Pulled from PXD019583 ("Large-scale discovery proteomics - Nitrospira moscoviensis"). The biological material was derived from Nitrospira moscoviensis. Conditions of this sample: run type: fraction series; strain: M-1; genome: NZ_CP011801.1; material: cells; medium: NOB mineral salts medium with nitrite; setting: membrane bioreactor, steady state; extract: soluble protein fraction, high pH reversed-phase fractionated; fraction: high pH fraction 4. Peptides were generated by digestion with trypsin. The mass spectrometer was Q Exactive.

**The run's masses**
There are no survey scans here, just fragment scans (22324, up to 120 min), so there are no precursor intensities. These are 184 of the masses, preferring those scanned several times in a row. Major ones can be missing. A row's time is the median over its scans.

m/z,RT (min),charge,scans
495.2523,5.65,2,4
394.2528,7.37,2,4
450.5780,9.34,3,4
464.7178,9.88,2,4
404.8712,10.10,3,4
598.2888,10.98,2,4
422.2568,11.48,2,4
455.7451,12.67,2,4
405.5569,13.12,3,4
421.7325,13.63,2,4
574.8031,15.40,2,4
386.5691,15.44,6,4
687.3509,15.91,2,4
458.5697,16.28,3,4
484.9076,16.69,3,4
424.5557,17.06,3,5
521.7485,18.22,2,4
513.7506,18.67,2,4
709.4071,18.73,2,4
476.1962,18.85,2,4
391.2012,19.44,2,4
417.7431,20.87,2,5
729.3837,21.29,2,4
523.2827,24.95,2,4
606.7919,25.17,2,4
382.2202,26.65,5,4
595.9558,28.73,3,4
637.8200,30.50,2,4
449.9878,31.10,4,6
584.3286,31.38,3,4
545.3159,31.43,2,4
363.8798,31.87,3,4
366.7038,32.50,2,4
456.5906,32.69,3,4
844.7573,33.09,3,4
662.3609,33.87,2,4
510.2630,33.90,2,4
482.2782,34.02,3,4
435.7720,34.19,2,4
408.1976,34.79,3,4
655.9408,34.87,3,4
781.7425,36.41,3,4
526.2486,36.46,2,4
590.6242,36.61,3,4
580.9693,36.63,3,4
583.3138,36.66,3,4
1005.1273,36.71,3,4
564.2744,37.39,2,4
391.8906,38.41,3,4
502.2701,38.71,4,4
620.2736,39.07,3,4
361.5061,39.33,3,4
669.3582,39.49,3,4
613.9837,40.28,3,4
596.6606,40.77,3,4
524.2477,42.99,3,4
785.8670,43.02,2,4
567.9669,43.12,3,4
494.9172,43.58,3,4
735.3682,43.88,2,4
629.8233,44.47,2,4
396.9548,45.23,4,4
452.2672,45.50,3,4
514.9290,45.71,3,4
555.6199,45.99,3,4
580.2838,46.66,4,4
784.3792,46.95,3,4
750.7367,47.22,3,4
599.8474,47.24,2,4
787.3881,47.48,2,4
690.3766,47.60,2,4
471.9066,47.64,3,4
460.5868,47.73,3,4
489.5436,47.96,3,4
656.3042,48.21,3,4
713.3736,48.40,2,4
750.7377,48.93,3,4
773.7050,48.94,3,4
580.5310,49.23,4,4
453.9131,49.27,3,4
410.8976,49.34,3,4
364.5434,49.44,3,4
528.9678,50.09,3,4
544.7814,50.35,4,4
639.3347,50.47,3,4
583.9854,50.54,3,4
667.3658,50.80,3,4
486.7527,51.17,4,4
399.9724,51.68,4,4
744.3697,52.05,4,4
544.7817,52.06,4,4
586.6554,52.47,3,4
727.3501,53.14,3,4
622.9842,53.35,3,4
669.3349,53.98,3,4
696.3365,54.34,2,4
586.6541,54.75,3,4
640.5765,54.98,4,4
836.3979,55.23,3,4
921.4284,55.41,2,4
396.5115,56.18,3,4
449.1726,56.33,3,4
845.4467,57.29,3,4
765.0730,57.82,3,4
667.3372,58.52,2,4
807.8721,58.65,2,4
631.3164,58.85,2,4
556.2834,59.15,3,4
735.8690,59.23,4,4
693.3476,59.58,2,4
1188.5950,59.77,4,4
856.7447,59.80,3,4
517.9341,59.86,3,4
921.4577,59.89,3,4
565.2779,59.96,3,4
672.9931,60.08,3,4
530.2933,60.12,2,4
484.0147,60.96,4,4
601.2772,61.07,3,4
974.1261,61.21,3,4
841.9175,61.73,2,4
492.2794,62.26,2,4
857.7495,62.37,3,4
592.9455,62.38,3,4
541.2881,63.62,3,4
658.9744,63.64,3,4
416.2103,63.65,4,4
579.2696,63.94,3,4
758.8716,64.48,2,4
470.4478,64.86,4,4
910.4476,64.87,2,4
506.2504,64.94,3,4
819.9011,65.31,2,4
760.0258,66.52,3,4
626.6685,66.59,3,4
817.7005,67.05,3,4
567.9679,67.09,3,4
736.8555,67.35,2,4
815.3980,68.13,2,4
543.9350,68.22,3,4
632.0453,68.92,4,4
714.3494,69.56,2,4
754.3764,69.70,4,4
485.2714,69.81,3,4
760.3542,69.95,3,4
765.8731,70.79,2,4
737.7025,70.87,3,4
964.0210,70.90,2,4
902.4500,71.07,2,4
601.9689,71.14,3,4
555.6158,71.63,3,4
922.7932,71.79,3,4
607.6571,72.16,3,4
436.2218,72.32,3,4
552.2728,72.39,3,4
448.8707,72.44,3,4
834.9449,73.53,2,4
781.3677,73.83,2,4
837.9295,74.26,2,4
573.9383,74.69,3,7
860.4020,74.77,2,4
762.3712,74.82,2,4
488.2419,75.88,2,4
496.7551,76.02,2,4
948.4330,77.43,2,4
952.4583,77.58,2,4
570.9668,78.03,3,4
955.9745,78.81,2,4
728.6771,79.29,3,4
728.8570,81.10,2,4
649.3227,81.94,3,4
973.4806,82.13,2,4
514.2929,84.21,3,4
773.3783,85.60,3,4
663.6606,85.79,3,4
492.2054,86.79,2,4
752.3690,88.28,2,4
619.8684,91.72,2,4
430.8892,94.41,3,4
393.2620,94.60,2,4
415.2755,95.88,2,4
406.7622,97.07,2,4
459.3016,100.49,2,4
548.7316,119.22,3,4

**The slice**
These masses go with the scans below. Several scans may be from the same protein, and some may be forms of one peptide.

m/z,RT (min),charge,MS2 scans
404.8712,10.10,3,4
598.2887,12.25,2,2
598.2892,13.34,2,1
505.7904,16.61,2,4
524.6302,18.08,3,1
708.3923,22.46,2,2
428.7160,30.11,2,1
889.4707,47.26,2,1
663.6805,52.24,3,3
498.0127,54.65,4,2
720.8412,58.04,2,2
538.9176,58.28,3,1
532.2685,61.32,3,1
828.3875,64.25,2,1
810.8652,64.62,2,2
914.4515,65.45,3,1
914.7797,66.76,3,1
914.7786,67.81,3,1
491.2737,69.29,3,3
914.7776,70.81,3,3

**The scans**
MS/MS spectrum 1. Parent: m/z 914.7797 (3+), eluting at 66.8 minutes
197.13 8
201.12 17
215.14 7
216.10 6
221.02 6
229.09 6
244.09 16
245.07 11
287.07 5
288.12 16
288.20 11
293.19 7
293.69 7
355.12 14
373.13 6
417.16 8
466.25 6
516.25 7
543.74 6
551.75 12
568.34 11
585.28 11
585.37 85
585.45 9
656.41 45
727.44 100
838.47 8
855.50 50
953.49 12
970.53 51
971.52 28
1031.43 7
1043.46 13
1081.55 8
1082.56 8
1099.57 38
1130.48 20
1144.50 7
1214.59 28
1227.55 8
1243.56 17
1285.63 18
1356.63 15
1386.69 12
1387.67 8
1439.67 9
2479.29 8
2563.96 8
Assignments:
- y2 +LR, 288.20
- y5 +PTV, 585.37
- y5(2+), 293.19
- y6 +A, 656.41
- y7 +A, 727.44
- y8 +Q, 855.50
- y9 +N(+0.98), 970.53
- y10 +E, 1099.57
- y11 +D, 1214.59
- y12 +A, 1285.63
- y13 +T, 1386.69
- b2 +VT, 201.12
- b5 +NNS, 516.25
- b11, 1130.48
- b12 +L, 1243.56
- y5-NH3, 568.34
- y8-NH3, 838.47
- y9-NH3, 953.49
- y10-H2O, 1081.55
- b14-H2O, 1439.67
- int LT-H2O, 197.13
- int LT, 215.14
- int TN, 216.10
- int NN, 229.09
- int N(+0.98)Q, 244.09
- int DE, 245.07
- int TAD, 288.12
- int EN(+0.98)Q-H2O, 355.12
- int EN(+0.98)Q, 373.13
- int TADE, 417.16
- y10-H2O 13C, 1082.56
Proposed peptide: VTNNSSGEHGFLLTADEN(+0.98)QAAPTVLR
Reliability: very strong

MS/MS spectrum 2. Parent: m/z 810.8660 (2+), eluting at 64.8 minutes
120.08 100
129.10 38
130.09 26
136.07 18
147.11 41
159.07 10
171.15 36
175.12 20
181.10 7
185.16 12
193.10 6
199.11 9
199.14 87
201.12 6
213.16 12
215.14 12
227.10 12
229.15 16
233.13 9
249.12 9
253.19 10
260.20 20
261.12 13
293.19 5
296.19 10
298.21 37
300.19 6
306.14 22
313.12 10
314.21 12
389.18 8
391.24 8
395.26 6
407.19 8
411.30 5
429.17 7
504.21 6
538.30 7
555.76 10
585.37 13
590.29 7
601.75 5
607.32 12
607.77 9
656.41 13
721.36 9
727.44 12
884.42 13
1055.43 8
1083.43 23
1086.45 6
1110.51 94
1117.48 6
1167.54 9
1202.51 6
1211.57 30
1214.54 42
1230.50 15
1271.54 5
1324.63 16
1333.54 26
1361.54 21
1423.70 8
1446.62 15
Assignments:
- y1 +K, 147.11
- y2 +I, 260.20
- y3 +M, 391.24
- y4 +F, 538.30
- y9, 1117.48
- y10 +P, 1214.54
- y10(2+), 607.77
- b2 +TG, 159.07
- b3 +F, 306.14
- b4 +T, 407.19
- b10, 1083.43
- b11 +F, 1230.50
- b12 +M, 1361.54
- y1-H2O, 129.10
- y1-NH3, 130.09
- b4-H2O, 389.18
- a10, 1055.43
- a11, 1202.51
- a12, 1333.54
- Imm-F, 120.08
Proposed peptide: TGFTPGQENEFMIK and a sodium ion in place of a proton (+21.982 Da), position not fixed by the fragments
Reliability: strong

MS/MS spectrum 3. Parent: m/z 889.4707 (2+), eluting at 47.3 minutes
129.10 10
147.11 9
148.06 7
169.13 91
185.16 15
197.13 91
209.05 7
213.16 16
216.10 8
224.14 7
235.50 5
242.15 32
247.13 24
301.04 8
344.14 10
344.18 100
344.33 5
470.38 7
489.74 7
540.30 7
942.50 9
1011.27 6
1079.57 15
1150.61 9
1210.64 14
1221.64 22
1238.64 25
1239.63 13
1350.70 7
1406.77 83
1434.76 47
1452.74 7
Assignments:
- y1 +E, 148.06
- y2 +V, 247.13
- y3 +P, 344.18
- y5 +PV, 540.30
- y11, 1079.57
- y12 +A, 1150.61
- y13 +A, 1221.64
- y14 +E, 1350.70
- b2 +VL, 213.16
- b9, 942.50
- b13, 1238.64
- b15 +PV, 1434.76
- a2, 185.16
- a13, 1210.64
- a15, 1406.77
- int PV-CO, 169.13
- int PV, 197.13
- int NT, 216.10
Proposed peptide: VLNTEAASRPAGAPVPVE
Reliability: very strong

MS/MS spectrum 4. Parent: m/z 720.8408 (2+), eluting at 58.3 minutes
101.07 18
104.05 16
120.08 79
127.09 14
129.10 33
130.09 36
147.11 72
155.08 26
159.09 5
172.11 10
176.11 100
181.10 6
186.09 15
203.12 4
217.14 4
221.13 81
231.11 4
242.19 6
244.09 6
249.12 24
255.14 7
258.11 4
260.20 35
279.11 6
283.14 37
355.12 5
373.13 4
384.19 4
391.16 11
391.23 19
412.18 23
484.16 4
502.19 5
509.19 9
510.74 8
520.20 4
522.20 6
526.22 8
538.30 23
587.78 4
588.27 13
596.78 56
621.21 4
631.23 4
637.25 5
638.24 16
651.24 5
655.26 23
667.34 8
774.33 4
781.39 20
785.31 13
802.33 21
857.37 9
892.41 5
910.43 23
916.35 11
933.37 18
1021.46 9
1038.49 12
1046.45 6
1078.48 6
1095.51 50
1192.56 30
Relative to scan 2, the neutral mass is about 180.05 Da lighter. Shared peaks include that scan's y1, y2, y3 and y4.
Assignments:
- y1 +K, 147.11
- y2 +I, 260.20
- y3 +M, 391.23
- y4 +F, 538.30
- y5 +E, 667.34
- y6 +N, 781.39
- y7 +E, 910.43
- y8 +Q, 1038.49
- y9 +G, 1095.51
- y10 +P, 1192.56
- y10(2+), 596.78
- b2 +FT, 249.12
- b7, 774.33
- y1-H2O, 129.10
- y1-NH3, 130.09
- y2-H2O, 242.19
- y7-H2O, 892.41
- y8-NH3, 1021.46
- y8-H2O(2+), 510.74
- y9-NH3, 1078.48
- y10-H2O(2+), 587.78
- y10-NH3(2+), 588.27
- b2-H2O, 231.11
- a2, 221.13
- int PG-CO, 127.09
- int PG, 155.08
- int EN, 244.09
- int QE, 258.11
- int FM, 279.11
- int PGQ, 283.14
- int ENE-H2O, 355.12
- int ENE, 373.13
- int TPGQ, 384.19
- int NEF, 391.16
- int PGQE, 412.18
- int NEFM, 522.20
- int PGQEN, 526.22
- int PGQENE, 655.26
- Imm-Q, 101.07
- Imm-M, 104.05
- Imm-F, 120.08
Proposed peptide: FTPGQENEFMIK
Reliability: very strong

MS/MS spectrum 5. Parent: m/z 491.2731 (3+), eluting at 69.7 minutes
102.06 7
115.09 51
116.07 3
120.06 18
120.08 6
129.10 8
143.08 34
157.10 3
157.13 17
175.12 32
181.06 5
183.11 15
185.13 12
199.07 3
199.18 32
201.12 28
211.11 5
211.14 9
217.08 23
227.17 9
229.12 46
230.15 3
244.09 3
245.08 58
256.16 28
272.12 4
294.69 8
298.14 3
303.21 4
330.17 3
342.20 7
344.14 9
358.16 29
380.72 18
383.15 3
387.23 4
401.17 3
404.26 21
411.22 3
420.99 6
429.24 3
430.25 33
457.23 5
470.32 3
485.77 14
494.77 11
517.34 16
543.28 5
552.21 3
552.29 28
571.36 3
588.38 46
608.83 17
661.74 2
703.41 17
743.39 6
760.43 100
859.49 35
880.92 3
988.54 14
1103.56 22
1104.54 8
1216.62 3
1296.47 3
Assignments:
- y1 +R, 175.12
- y2 +K, 303.21
- y3 +T, 404.26
- y4 +L, 517.34
- y5 +A, 588.38
- y5(2+), 294.69
- y6 +D, 703.41
- y7 +G, 760.43
- y7(2+), 380.72
- y8 +V, 859.49
- y8(2+), 430.25
- y9 +E, 988.54
- y9(2+), 494.77
- y10 +D, 1103.56
- y10(2+), 552.29
- y11(2+) +L, 608.83
- b2 +AA, 143.08
- b3 +I, 256.16
- y3-NH3, 387.23
- y7-NH3, 743.39
- y9-H2O(2+), 485.77
- y10-H2O(2+), 543.28
- a2, 115.09
- int VG-CO, 129.10
- int VG, 157.10
- int AI-CO, 157.13
- int AI, 185.13
- int IL-CO, 199.18
- int LD-CO, 201.12
- int DE-CO, 217.08
- int IL, 227.17
- int LD, 229.12
- int TK, 230.15
- int GDA, 244.09
- int DE, 245.08
- int VGD, 272.12
- int ILD, 342.20
- int DEV, 344.14
- int LDE, 358.16
- int DEVG, 401.17
- Imm-E, 102.06
Proposed peptide: AAILDEVGDALTKR
Reliability: very strong

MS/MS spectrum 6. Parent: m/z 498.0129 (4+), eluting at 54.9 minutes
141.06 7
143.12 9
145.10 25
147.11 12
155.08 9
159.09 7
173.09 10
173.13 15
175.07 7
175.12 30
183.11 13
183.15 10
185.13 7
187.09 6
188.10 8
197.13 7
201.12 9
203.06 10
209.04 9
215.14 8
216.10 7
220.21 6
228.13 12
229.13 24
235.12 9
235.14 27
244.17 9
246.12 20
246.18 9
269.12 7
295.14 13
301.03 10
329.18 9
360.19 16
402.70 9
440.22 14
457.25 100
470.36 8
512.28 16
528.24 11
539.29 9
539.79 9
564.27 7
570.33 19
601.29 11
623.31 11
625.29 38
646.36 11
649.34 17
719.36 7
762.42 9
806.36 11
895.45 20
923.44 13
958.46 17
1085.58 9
Assignments:
- y1 +K, 147.11
- y2 +V, 246.18
- y4 +HE, 512.28
- y5 +H, 649.34
- y6 +I, 762.42
- y9(2+) +SDI, 539.29
- b2 +IN, 228.13
- b3 +T, 329.18
- b7-H2O, 623.31
- b10-NH3, 895.45
- y9(2+) 13C, 539.79
Proposed peptide: INTPGGTVTASDIIHHEVK
Reliability: strong

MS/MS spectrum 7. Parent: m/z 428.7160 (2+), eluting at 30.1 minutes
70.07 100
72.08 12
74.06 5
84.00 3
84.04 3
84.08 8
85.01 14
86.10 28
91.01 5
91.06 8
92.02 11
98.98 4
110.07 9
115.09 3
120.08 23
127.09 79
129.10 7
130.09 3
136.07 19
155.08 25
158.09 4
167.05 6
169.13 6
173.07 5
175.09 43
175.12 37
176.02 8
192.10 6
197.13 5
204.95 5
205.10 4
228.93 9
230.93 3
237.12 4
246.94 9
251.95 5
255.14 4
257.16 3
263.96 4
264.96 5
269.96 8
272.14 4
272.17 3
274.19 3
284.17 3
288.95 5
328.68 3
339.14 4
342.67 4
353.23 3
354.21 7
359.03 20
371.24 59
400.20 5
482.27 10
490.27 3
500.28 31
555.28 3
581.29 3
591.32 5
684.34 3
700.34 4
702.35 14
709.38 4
Assignments:
- y1 +R, 175.12
- y2 +V, 274.19
- y3 +P, 371.24
- y4 +E, 500.28
- y5 +W(+15.99), 702.35
- y6(2+) +P, 400.20
- b2 +GP, 155.08
- y1-NH3, 158.09
- y2-NH3, 257.16
- y3-H2O, 353.23
- y3-NH3, 354.21
- y4-H2O, 482.27
- y5-H2O, 684.34
- y5-H2O(2+), 342.67
- b3-H2O, 339.14
- a2, 127.09
- int PV-CO, 169.13
- int PV, 197.13
- Imm-P, 70.07
- Imm-V, 72.08
- Imm-E-H2O, 84.04
Proposed peptide: GPW(+15.99)EPVR
Reliability: strong

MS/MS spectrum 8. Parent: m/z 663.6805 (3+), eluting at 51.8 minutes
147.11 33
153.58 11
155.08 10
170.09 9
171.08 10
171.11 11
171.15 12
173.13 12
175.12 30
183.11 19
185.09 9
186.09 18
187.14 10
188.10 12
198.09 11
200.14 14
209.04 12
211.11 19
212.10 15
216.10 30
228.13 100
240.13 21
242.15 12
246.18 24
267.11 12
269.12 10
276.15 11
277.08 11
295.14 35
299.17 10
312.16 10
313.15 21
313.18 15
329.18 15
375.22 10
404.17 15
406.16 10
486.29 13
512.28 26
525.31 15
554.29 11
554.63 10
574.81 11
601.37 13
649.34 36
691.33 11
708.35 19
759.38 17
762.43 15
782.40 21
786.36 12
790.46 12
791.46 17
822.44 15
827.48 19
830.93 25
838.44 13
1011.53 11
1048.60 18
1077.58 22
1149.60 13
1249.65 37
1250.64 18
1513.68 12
Same neutral mass as scan 6, in a different charge state, but 3 min earlier. Recurring here: that scan's b2, b3, y1, y2, y4, y5 and y6.
Assignments:
- y1 +K, 147.11
- y2 +V, 246.18
- y3 +E, 375.22
- y4 +H, 512.28
- y5 +H, 649.34
- y6 +I, 762.43
- y9 +SDI, 1077.58
- y10(2+) +A, 574.81
- y11 +T, 1249.65
- y15(2+), 782.40
- y16(2+) +P, 830.93
- y16(3+), 554.29
- b2 +IN, 228.13
- b3 +T, 329.18
- y16-NH3(2+), 822.44
- b2-NH3, 211.11
- b3-NH3, 312.16
- a2, 200.14
- int GGT-H2O, 198.09
- int PGG, 212.10
- int GGT, 216.10
- int NTP-H2O, 295.14
- int NTP, 313.15
- int HHE, 404.17
Proposed peptide: INTPGGTVTASDIIHHEVK
Reliability: very strong

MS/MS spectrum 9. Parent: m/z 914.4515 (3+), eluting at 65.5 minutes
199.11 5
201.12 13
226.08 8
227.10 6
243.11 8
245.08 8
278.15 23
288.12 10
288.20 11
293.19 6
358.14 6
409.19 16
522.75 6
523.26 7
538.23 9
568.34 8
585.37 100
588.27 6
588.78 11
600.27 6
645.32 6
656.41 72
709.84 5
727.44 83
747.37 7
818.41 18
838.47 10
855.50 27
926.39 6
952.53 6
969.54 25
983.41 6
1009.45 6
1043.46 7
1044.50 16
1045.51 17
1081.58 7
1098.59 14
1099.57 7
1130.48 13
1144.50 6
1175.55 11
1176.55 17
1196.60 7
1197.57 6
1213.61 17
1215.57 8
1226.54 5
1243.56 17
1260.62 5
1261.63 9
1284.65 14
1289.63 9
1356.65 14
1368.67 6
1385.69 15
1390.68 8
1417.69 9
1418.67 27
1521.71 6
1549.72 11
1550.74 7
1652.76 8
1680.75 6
Relative to scan 1, the neutral mass is about 0.98 Da lighter. The peaks in common include that scan's b11, b12, y2, y5, y5(2+), y6, y7 and y8. Shifted by that mass: scan 1's y9 to 969.54, y10 to 1098.59, y11 to 1213.61, y12 to 1284.65, y13 to 1385.69.
Assignments:
- y2 +LR, 288.20
- y5 +PTV, 585.37
- y5(2+), 293.19
- y6 +A, 656.41
- y7 +A, 727.44
- y8 +Q, 855.50
- y9 +N, 969.54
- y10 +E, 1098.59
- y11 +D, 1213.61
- y12 +A, 1284.65
- y13 +T, 1385.69
- b2 +VT, 201.12
- b9, 926.39
- b10 +G, 983.41
- b11 +F, 1130.48
- b12 +L, 1243.56
- b13 +L, 1356.65
- b20(2+), 1043.46
- y5-NH3, 568.34
- y8-NH3, 838.47
- y11-NH3, 1196.60
- y13-NH3, 1368.67
- b12-NH3, 1226.54
- a12, 1215.57
- int PT, 199.11
- int NQ, 243.11
- int DE, 245.08
- int TAD, 288.12
Proposed peptide: VTNNSSGEHGFLLTADENQAAPTVLR
Reliability: very strong
Probably mixed in: LREQGYAPEMIEMMK (2+), giving y2 278.15, y3 409.19, b6 747.37, b7 818.41, b9 1044.50, b10 1175.55

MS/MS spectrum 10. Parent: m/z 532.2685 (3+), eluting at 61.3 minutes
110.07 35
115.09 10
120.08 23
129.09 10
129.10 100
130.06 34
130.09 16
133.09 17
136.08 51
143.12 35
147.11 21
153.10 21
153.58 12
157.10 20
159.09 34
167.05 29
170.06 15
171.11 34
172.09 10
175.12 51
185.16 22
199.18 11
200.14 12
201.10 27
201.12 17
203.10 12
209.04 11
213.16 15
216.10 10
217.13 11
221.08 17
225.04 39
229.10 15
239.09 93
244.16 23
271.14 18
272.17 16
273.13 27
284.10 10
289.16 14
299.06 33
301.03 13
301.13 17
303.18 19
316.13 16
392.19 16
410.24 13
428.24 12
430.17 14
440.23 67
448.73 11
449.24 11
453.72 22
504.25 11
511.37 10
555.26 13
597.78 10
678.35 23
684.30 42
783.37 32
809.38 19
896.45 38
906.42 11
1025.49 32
Assignments:
- y1 +R, 175.12
- y3 +GA, 303.18
- y4 +H, 440.23
- y5 +D, 555.26
- y6 +E, 684.30
- y7 +V, 783.37
- y7(2+), 392.19
- y8 +L, 896.45
- y8(2+), 448.73
- y9 +E, 1025.49
- b2 +IG, 171.11
- y9-H2O(2+), 504.25
- y10-NH3(2+), 597.78
- b2-H2O, 153.10
- a2, 143.12
- int GVN, 271.14
- int NWE, 430.17
- Imm-H, 110.07
- Imm-W, 159.09
Proposed peptide: IGVNWELVEDHGAR
Reliability: very strong

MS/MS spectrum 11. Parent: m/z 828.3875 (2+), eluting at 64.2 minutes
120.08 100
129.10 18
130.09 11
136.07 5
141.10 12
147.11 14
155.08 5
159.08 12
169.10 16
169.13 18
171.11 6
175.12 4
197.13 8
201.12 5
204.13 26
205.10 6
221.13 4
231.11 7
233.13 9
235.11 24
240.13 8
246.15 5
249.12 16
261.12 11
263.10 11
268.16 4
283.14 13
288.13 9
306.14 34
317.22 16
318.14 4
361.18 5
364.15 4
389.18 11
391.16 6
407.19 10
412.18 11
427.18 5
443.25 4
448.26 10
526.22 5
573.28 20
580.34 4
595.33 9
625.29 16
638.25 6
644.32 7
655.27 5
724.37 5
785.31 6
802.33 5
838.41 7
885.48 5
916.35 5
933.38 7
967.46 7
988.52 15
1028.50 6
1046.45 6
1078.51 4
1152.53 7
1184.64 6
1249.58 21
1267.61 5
Assignments:
- y1 +K, 147.11
- y3 +M(+57.02)I, 448.26
- y4 +F, 595.33
- y5 +E, 724.37
- y6 +N, 838.41
- y7 +E, 967.46
- y9 +GQ, 1152.53
- y10 +P, 1249.58
- y10(2+), 625.29
- b2 +TG, 159.08
- b3 +F, 306.14
- b4 +T, 407.19
- y1-H2O, 129.10
- y1-NH3, 130.09
- b3-H2O, 288.13
- b4-H2O, 389.18
- int PG, 155.08
- int GF, 205.10
- int FT-CO, 221.13
- int FT-H2O, 231.11
- int FT, 249.12
- int PGQ, 283.14
- int NEF, 391.16
- int PGQE, 412.18
- int PGQEN, 526.22
- Imm-F, 120.08
Proposed peptide: TGFTPGQENEFM(+57.02)IK
Reliability: very weak
Runners-up: TGFTPGQENEFMIK(+57.02) [very weak]
Positional isomers that this scan does not fully resolve.

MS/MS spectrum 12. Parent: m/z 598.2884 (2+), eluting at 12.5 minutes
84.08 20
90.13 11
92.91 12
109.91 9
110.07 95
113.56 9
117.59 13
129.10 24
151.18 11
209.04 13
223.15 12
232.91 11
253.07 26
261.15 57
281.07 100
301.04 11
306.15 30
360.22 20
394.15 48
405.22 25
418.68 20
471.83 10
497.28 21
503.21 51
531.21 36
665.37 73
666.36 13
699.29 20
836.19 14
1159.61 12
Assignments:
- y3 +GGK, 261.15
- y4 +V, 360.22
- y5 +H, 497.28
- y7 +PA, 665.37
- b2 +C(+39.99)H, 281.07
- b3 +L, 394.15
- b4 +H, 531.21
- b7(2+) +PAH, 418.68
- y1-H2O, 129.10
- a2, 253.07
- a4, 503.21
- int HPA, 306.15
- int PAHV, 405.22
- Imm-K-NH3, 84.08
- Imm-H, 110.07
Proposed peptide: C(+39.99)HLHPAHVGGK
Reliability: moderate

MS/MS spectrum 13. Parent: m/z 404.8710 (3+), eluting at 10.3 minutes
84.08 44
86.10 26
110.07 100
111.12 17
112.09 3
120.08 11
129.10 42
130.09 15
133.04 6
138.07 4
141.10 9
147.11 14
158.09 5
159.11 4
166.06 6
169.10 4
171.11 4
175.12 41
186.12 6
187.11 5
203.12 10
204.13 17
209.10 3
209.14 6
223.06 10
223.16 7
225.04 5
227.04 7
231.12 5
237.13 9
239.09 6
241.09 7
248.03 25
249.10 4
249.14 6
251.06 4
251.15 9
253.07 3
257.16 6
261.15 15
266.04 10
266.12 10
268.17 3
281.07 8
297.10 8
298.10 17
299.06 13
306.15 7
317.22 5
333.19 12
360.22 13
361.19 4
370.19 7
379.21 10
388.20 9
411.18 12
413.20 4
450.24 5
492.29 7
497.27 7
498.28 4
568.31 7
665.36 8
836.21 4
Assignments:
- y1 +K, 147.11
- y2 +G, 204.13
- y3 +G, 261.15
- y4 +V, 360.22
- y5 +H, 497.27
- y5(2+), 249.14
- y6 +A, 568.31
- y7 +P, 665.36
- y7(2+), 333.19
- b2 +C(+57.02)H, 298.10
- b3 +L, 411.18
- y1-H2O, 129.10
- y1-NH3, 130.09
- y2-H2O, 186.12
- y2-NH3, 187.11
- a1, 133.04
- int HPA, 306.15
- Imm-K-NH3, 84.08
- Imm-L/I, 86.10
- Imm-H, 110.07
Proposed peptide: C(+57.02)HLHPAHVGGK
Reliability: very strong

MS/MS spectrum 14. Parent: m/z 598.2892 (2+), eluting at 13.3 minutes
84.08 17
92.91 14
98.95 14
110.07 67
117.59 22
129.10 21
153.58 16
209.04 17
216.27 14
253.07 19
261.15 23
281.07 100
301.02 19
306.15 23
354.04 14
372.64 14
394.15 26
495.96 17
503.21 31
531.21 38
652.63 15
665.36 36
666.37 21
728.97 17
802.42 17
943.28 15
Assignments:
- y3 +GGK, 261.15
- y7, 665.36
- y8 +H, 802.42
- b2 +C(+39.99)H, 281.07
- b3 +L, 394.15
- b4 +H, 531.21
- y1-H2O, 129.10
- a2, 253.07
- a4, 503.21
- int HPA, 306.15
- Imm-K-NH3, 84.08
- Imm-H, 110.07
Proposed peptide: C(+39.99)HLHPAHVGGK
Reliability: weak

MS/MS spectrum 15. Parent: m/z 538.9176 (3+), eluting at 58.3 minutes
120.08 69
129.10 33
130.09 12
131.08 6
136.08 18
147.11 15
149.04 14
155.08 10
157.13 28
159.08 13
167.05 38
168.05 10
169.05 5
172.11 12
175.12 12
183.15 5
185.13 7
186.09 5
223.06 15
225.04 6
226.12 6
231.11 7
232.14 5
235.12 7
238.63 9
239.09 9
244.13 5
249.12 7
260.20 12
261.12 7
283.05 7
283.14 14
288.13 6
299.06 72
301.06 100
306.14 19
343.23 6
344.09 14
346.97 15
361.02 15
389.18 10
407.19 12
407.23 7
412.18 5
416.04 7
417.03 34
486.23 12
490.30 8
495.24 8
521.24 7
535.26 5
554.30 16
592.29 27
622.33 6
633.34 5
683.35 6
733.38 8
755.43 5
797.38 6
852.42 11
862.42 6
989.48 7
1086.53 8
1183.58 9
Compared with scan 2, the neutral mass is about 5.99 Da lighter. Recurring here: scan 2's b2, b3, y1 and y2.
Assignments:
- y1 +K, 147.11
- y2 +I, 260.20
- y3 +M(+15.99), 407.23
- y4 +F, 554.30
- y5 +E, 683.35
- y6 +N, 797.38
- b2 +TG, 159.08
- b3 +F, 306.14
- y1-H2O, 129.10
- y1-NH3, 130.09
- y3-CH4SO, 343.23
- y4-CH4SO, 490.30
- y6-CH4SO, 733.38
- b3-H2O, 288.13
- b4-H2O, 389.18
- b5-H2O, 486.23
- a2, 131.08
- int PGQ, 283.14
- int PGQE, 412.18
- Imm-F, 120.08
Proposed peptide: TGFTPGQENEFM(+15.99)IK
Reliability: very strong

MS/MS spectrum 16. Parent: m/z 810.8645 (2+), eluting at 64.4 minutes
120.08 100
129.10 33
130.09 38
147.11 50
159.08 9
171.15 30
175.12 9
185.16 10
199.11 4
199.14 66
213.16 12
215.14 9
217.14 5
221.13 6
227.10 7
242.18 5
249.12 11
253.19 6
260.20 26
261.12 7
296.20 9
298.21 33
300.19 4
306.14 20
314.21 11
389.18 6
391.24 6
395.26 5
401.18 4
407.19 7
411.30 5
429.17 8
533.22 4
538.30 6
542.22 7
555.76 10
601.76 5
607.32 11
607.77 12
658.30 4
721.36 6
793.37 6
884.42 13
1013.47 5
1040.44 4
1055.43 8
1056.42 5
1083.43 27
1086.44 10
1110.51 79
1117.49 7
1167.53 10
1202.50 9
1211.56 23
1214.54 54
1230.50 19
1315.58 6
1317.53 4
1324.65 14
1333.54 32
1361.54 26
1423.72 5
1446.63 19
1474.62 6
The same precursor as scan 2 and at about the same time. A modification may sit on another residue here, which would move the fragments between the two sites. Recurring here: that scan's b12, y1, y2, y3, y4, y9, y10 and y10(2+).
Assignments:
- y1 +K, 147.11
- y2 +I, 260.20
- y3 +M, 391.24
- y4 +F, 538.30
- y9, 1117.49
- y10 +P, 1214.54
- y10(2+), 607.77
- y11 +T, 1315.58
- y11(2+), 658.30
- b2 +TG, 159.08
- b3 +F, 306.14
- b4 +T, 407.19
- b10, 1083.43
- b11 +F, 1230.50
- b12 +M, 1361.54
- b13 +I, 1474.62
- y1-H2O, 129.10
- y1-NH3, 130.09
- y2-H2O, 242.18
- b4-H2O, 389.18
- a10, 1055.43
- a11, 1202.50
- a12, 1333.54
- a13, 1446.63
- int TP, 199.11
- int FT-CO, 221.13
- int FT, 249.12
- int GQEN, 429.17
- Imm-F, 120.08
Proposed peptide: TGFTPGQENEFMIK with a sodium ion in place of a proton (+21.982 Da); the site is not settled
Reliability: strong

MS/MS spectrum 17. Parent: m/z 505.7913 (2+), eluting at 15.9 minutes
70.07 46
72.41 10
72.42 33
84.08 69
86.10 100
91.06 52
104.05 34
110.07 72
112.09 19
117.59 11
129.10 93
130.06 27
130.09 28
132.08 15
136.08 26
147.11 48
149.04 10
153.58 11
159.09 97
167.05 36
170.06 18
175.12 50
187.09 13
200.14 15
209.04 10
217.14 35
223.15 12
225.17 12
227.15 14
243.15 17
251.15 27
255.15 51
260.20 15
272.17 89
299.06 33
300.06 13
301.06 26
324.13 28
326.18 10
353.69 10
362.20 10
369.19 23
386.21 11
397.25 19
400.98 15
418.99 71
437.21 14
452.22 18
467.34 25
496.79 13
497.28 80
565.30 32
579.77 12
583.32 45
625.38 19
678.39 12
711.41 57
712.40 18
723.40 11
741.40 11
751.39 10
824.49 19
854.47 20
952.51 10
Assignments:
- y1 +K, 147.11
- y2 +I, 260.20
- y3 +H, 397.25
- y5 +GE, 583.32
- y6 +K, 711.41
- y7 +L, 824.49
- b4(2+), 243.15
- b6 +EH, 751.39
- y1-H2O, 129.10
- y1-NH3, 130.09
- y5-H2O, 565.30
- a2, 272.17
- parent-NH3(2+), 497.28
- int GEH, 324.13
- int GEHI, 437.21
- int KGEH, 452.22
- Imm-K-NH3, 84.08
- Imm-L/I, 86.10
- Imm-H, 110.07
- Imm-W, 159.09
Proposed peptide: WLKGEHIK
Reliability: very strong

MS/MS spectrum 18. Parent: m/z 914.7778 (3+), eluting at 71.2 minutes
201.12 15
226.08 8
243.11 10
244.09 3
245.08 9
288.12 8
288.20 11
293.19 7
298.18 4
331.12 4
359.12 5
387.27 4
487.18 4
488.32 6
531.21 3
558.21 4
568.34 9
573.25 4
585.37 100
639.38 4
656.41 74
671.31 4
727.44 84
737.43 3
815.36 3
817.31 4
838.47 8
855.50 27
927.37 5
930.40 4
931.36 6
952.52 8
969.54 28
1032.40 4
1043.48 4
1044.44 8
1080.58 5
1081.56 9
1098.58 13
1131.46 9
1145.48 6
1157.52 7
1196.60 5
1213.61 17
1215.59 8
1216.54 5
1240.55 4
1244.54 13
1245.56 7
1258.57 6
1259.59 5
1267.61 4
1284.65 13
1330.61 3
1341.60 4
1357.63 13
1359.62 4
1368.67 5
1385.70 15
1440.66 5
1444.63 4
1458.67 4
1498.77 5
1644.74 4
The same precursor as scan 1, but 4 min later. A modification may sit on another residue here, which would move the fragments between the two sites. Shared peaks include scan 1's b2, y2, y5, y5(2+), y6, y7 and y8.
Assignments:
- y2 +LR, 288.20
- y3 +V, 387.27
- y4 +T, 488.32
- y5 +P, 585.37
- y5(2+), 293.19
- y6 +A, 656.41
- y7 +A, 727.44
- y8 +Q, 855.50
- y9 +N, 969.54
- y10 +E, 1098.58
- y11 +D, 1213.61
- y12 +A, 1284.65
- y13 +T, 1385.70
- y14 +L, 1498.77
- b2 +VT, 201.12
- b9, 927.37
- b11 +GF, 1131.46
- b12 +L, 1244.54
- b13 +L, 1357.63
- b14 +T, 1458.67
- b16 +AD, 1644.74
- y5-NH3, 568.34
- y6-NH3, 639.38
- y8-NH3, 838.47
- y9-NH3, 952.52
- y10-H2O, 1080.58
- y10-NH3, 1081.56
- y12-NH3, 1267.61
- y13-NH3, 1368.67
- b14-H2O, 1440.66
- int EN-H2O, 226.08
- int NQ, 243.11
- int EN, 244.09
- int DE, 245.08
- int TAD, 288.12
- int PTV, 298.18
- int TNN(+0.98), 331.12
- int DEN, 359.12
- int DENQ, 487.18
Proposed peptide: VTNN(+0.98)SSGEHGFLLTADENQAAPTVLR
Reliability: weak
Runners-up: VTN(+0.98)NSSGEHGFLLTADENQAAPTVLR [very weak]
Positional isomers that this scan does not fully resolve.

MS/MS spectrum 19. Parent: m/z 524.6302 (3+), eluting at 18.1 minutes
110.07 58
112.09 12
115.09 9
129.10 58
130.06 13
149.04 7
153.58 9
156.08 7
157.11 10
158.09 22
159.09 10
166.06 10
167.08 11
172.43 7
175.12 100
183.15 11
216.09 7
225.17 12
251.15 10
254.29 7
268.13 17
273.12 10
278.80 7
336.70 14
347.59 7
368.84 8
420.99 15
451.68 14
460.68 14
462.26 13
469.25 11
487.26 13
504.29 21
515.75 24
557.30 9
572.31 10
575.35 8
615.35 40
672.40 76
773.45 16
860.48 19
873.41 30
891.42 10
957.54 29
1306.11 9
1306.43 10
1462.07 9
Assignments:
- y1 +R, 175.12
- y4 +SVT, 462.26
- y5 +L, 575.35
- y6 +P, 672.40
- y6(2+), 336.70
- y7 +T, 773.45
- y8 +S, 860.48
- y9 +P, 957.54
- b5, 487.26
- b6 +K, 615.35
- y1-H2O, 157.11
- y1-NH3, 158.09
- b5-H2O, 469.25
- Imm-R-NH3, 112.09
Proposed peptide: RAASTKPSTPLSVTR
Reliability: very strong

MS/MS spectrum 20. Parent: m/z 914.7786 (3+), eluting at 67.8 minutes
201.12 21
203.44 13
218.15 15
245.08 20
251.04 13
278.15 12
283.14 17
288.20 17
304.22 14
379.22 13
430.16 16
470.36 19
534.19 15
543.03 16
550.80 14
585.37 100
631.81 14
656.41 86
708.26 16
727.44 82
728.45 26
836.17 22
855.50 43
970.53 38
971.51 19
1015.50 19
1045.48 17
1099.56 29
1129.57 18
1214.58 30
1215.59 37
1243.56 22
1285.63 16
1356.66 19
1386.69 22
Same precursor as scan 1. Recurring here: that scan's y6, y7, y8, y9, y10, y11, y12 and y13.
Assignments:
- y2 +LR, 288.20
- y5 +PTV, 585.37
- y6 +A, 656.41
- y7 +A, 727.44
- y8 +Q, 855.50
- y9 +N(+0.98), 970.53
- y10 +E, 1099.56
- y11 +D, 1214.58
- y12 +A, 1285.63
- y13 +T, 1386.69
- b2 +VT, 201.12
- b12, 1243.56
- b13 +L, 1356.66
- int DE, 245.08
- y11 13C, 1215.59
Proposed peptide: VTNNSSGEHGFLLTADEN(+0.98)QAAPTVLR
Reliability: strong

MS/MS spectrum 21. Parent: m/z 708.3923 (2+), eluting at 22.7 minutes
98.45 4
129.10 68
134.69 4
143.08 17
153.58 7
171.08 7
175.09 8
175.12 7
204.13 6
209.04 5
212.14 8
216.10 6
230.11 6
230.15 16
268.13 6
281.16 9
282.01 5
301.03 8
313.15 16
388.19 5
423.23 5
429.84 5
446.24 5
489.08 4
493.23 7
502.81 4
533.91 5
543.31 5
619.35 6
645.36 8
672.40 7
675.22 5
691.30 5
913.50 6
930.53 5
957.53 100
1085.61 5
Relative to scan 19, this peptide measures about 156.10 Da lighter. Shared peaks include that scan's y1, y6 and y9.
Assignments:
- y1 +R, 175.12
- y6, 672.40
- y9 +PST, 957.53
- y10 +K, 1085.61
- y10(2+), 543.31
- b2 +AA, 143.08
- b3 +S, 230.11
- b4-H2O, 313.15
Proposed peptide: AASTKPSTPLSVTR
Reliability: strong

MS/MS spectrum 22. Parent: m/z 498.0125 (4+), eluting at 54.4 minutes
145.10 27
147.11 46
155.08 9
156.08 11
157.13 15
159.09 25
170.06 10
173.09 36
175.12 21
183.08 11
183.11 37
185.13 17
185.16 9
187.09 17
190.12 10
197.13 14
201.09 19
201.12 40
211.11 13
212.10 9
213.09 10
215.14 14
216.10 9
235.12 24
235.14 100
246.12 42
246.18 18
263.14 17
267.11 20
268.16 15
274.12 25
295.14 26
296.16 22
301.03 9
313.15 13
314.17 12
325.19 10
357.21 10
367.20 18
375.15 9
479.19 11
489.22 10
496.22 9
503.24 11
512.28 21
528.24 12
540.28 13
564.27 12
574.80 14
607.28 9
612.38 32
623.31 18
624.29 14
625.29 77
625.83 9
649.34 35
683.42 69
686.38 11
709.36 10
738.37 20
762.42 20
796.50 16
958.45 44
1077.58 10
Same neutral mass as scan 8, at another charge, but 3 min later. The peaks in common include that scan's y1, y2, y4, y5, y6, y9 and y10(2+).
Assignments:
- y1 +K, 147.11
- y2 +V, 246.18
- y4 +HE, 512.28
- y5 +H, 649.34
- y6 +I, 762.42
- y9 +SDI, 1077.58
- y10(2+) +A, 574.80
- b6, 540.28
- y3-H2O, 357.21
- b2-NH3, 211.11
- b7-H2O, 623.31
- b7-NH3, 624.29
Proposed peptide: INTPGGTVTASDIIHHEVK
Reliability: strong
Probably mixed in: EAIALPNIR (2+), giving y1 175.12, b2 201.09, b3 314.17, y5 612.38, y6 683.42, y7 796.50

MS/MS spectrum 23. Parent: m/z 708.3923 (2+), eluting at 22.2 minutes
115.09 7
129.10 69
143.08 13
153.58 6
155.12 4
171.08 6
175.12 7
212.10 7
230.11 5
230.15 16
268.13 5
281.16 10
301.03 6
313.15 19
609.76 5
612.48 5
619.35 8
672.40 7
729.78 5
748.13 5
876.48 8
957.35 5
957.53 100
The same precursor as scan 21 and at about the same time. Shared peaks include that scan's b2, b3, y1, y6 and y9.
Assignments:
- y1 +R, 175.12
- y6, 672.40
- y9 +PST, 957.53
- b2 +AA, 143.08
- b3 +S, 230.11
- b3-H2O, 212.10
- b4-H2O, 313.15
- a2, 115.09
- int TK, 230.15
Proposed peptide: AASTKPSTPLSVTR
Reliability: strong

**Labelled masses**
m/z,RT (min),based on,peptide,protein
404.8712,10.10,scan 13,C(+57.02)HLHPAHVGGK,EfeO-type cupredoxin-like domain-containing protein (A0A0K2GIV1)
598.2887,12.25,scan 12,C(+39.99)HLHPAHVGGK (uncertain),"EfeO-type cupredoxin-like domain-containing protein (A0A0K2GIV1), if the peptide is right"
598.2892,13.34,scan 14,C(+39.99)HLHPAHVGGK (only a guess),"EfeO-type cupredoxin-like domain-containing protein (A0A0K2GIV1), if the peptide is right"
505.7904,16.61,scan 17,WLKGEHIK,"Putative Nitrite oxidoreductase, alpha subunit (A0A0K2GJY5)"
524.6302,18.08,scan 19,RAASTKPSTPLSVTR,Putative RNA polymerase-binding protein DksA (A0A0K2G7Q6)
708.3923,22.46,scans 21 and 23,AASTKPSTPLSVTR,Putative RNA polymerase-binding protein DksA (A0A0K2G7Q6)
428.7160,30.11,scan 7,GPW(+15.99)EPVR,"Putative Nitrite oxidoreductase, alpha subunit (A0A0K2GJY5)"
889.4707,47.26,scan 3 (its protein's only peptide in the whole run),VLNTEAASRPAGAPVPVE,Putative Na+/H+ antiporter (A0A0K2GDK9) (rests on one peptide)
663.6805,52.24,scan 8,INTPGGTVTASDIIHHEVK,Putative Signal peptide peptidase SppA (A0A0K2GFI8)
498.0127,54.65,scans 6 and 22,INTPGGTVTASDIIHHEVK,Putative Signal peptide peptidase SppA (A0A0K2GFI8)
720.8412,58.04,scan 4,FTPGQENEFMIK,"Putative Nitrite oxidoreductase, alpha subunit (A0A0K2GJY5)"
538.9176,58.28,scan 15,TGFTPGQENEFM(+15.99)IK,"Putative Nitrite oxidoreductase, alpha subunit (A0A0K2GJY5)"
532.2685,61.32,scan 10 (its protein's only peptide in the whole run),IGVNWELVEDHGAR,PDZ domain-containing protein (A0A0K2GGA6) (rests on one peptide)
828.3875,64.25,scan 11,TGFTPGQENEFM(+57.02)IK (only a guess),"Putative Nitrite oxidoreductase, alpha subunit (A0A0K2GJY5), if the peptide is right"
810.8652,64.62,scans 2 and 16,"TGFTPGQENEFMIK plus a sodium ion in place of a proton (+21.982 Da), site not determined","Putative Nitrite oxidoreductase, alpha subunit (A0A0K2GJY5)"
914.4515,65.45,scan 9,VTNNSSGEHGFLLTADENQAAPTVLR,EfeO-type cupredoxin-like domain-containing protein (A0A0K2GIV1)
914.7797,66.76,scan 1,VTNNSSGEHGFLLTADEN(+0.98)QAAPTVLR,EfeO-type cupredoxin-like domain-containing protein (A0A0K2GIV1)
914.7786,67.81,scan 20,VTNNSSGEHGFLLTADEN(+0.98)QAAPTVLR,EfeO-type cupredoxin-like domain-containing protein (A0A0K2GIV1)
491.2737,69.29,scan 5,AAILDEVGDALTKR,Putative RNA polymerase-binding protein DksA (A0A0K2G7Q6)
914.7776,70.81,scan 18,VTNN(+0.98)SSGEHGFLLTADENQAAPTVLR (site uncertain),EfeO-type cupredoxin-like domain-containing protein (A0A0K2GIV1)

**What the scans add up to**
- Scans 1, 9, 13, 18 and 20: 2 peptides of EfeO-type cupredoxin-like domain-containing protein (NITMOv2_4492, A0A0K2GIV1). These scans cover residues 86-111 and 144-154 of its 159 residues. Scans 12 and 14 may belong here too.
- Scans 2, 4, 7, 15, 16 and 17: 4 peptides of Putative Nitrite oxidoreductase, alpha subunit (NITMOv2_4538, A0A0K2GJY5). These scans cover residues 1114-1142 of its 1145 residues. Scan 11 may belong here too.
- Scans 5, 19, 21 and 23: 3 peptides of Putative RNA polymerase-binding protein DksA (NITMOv2_0208, A0A0K2G7Q6). These scans cover residues 11-25 and 50-63 of its 150 residues.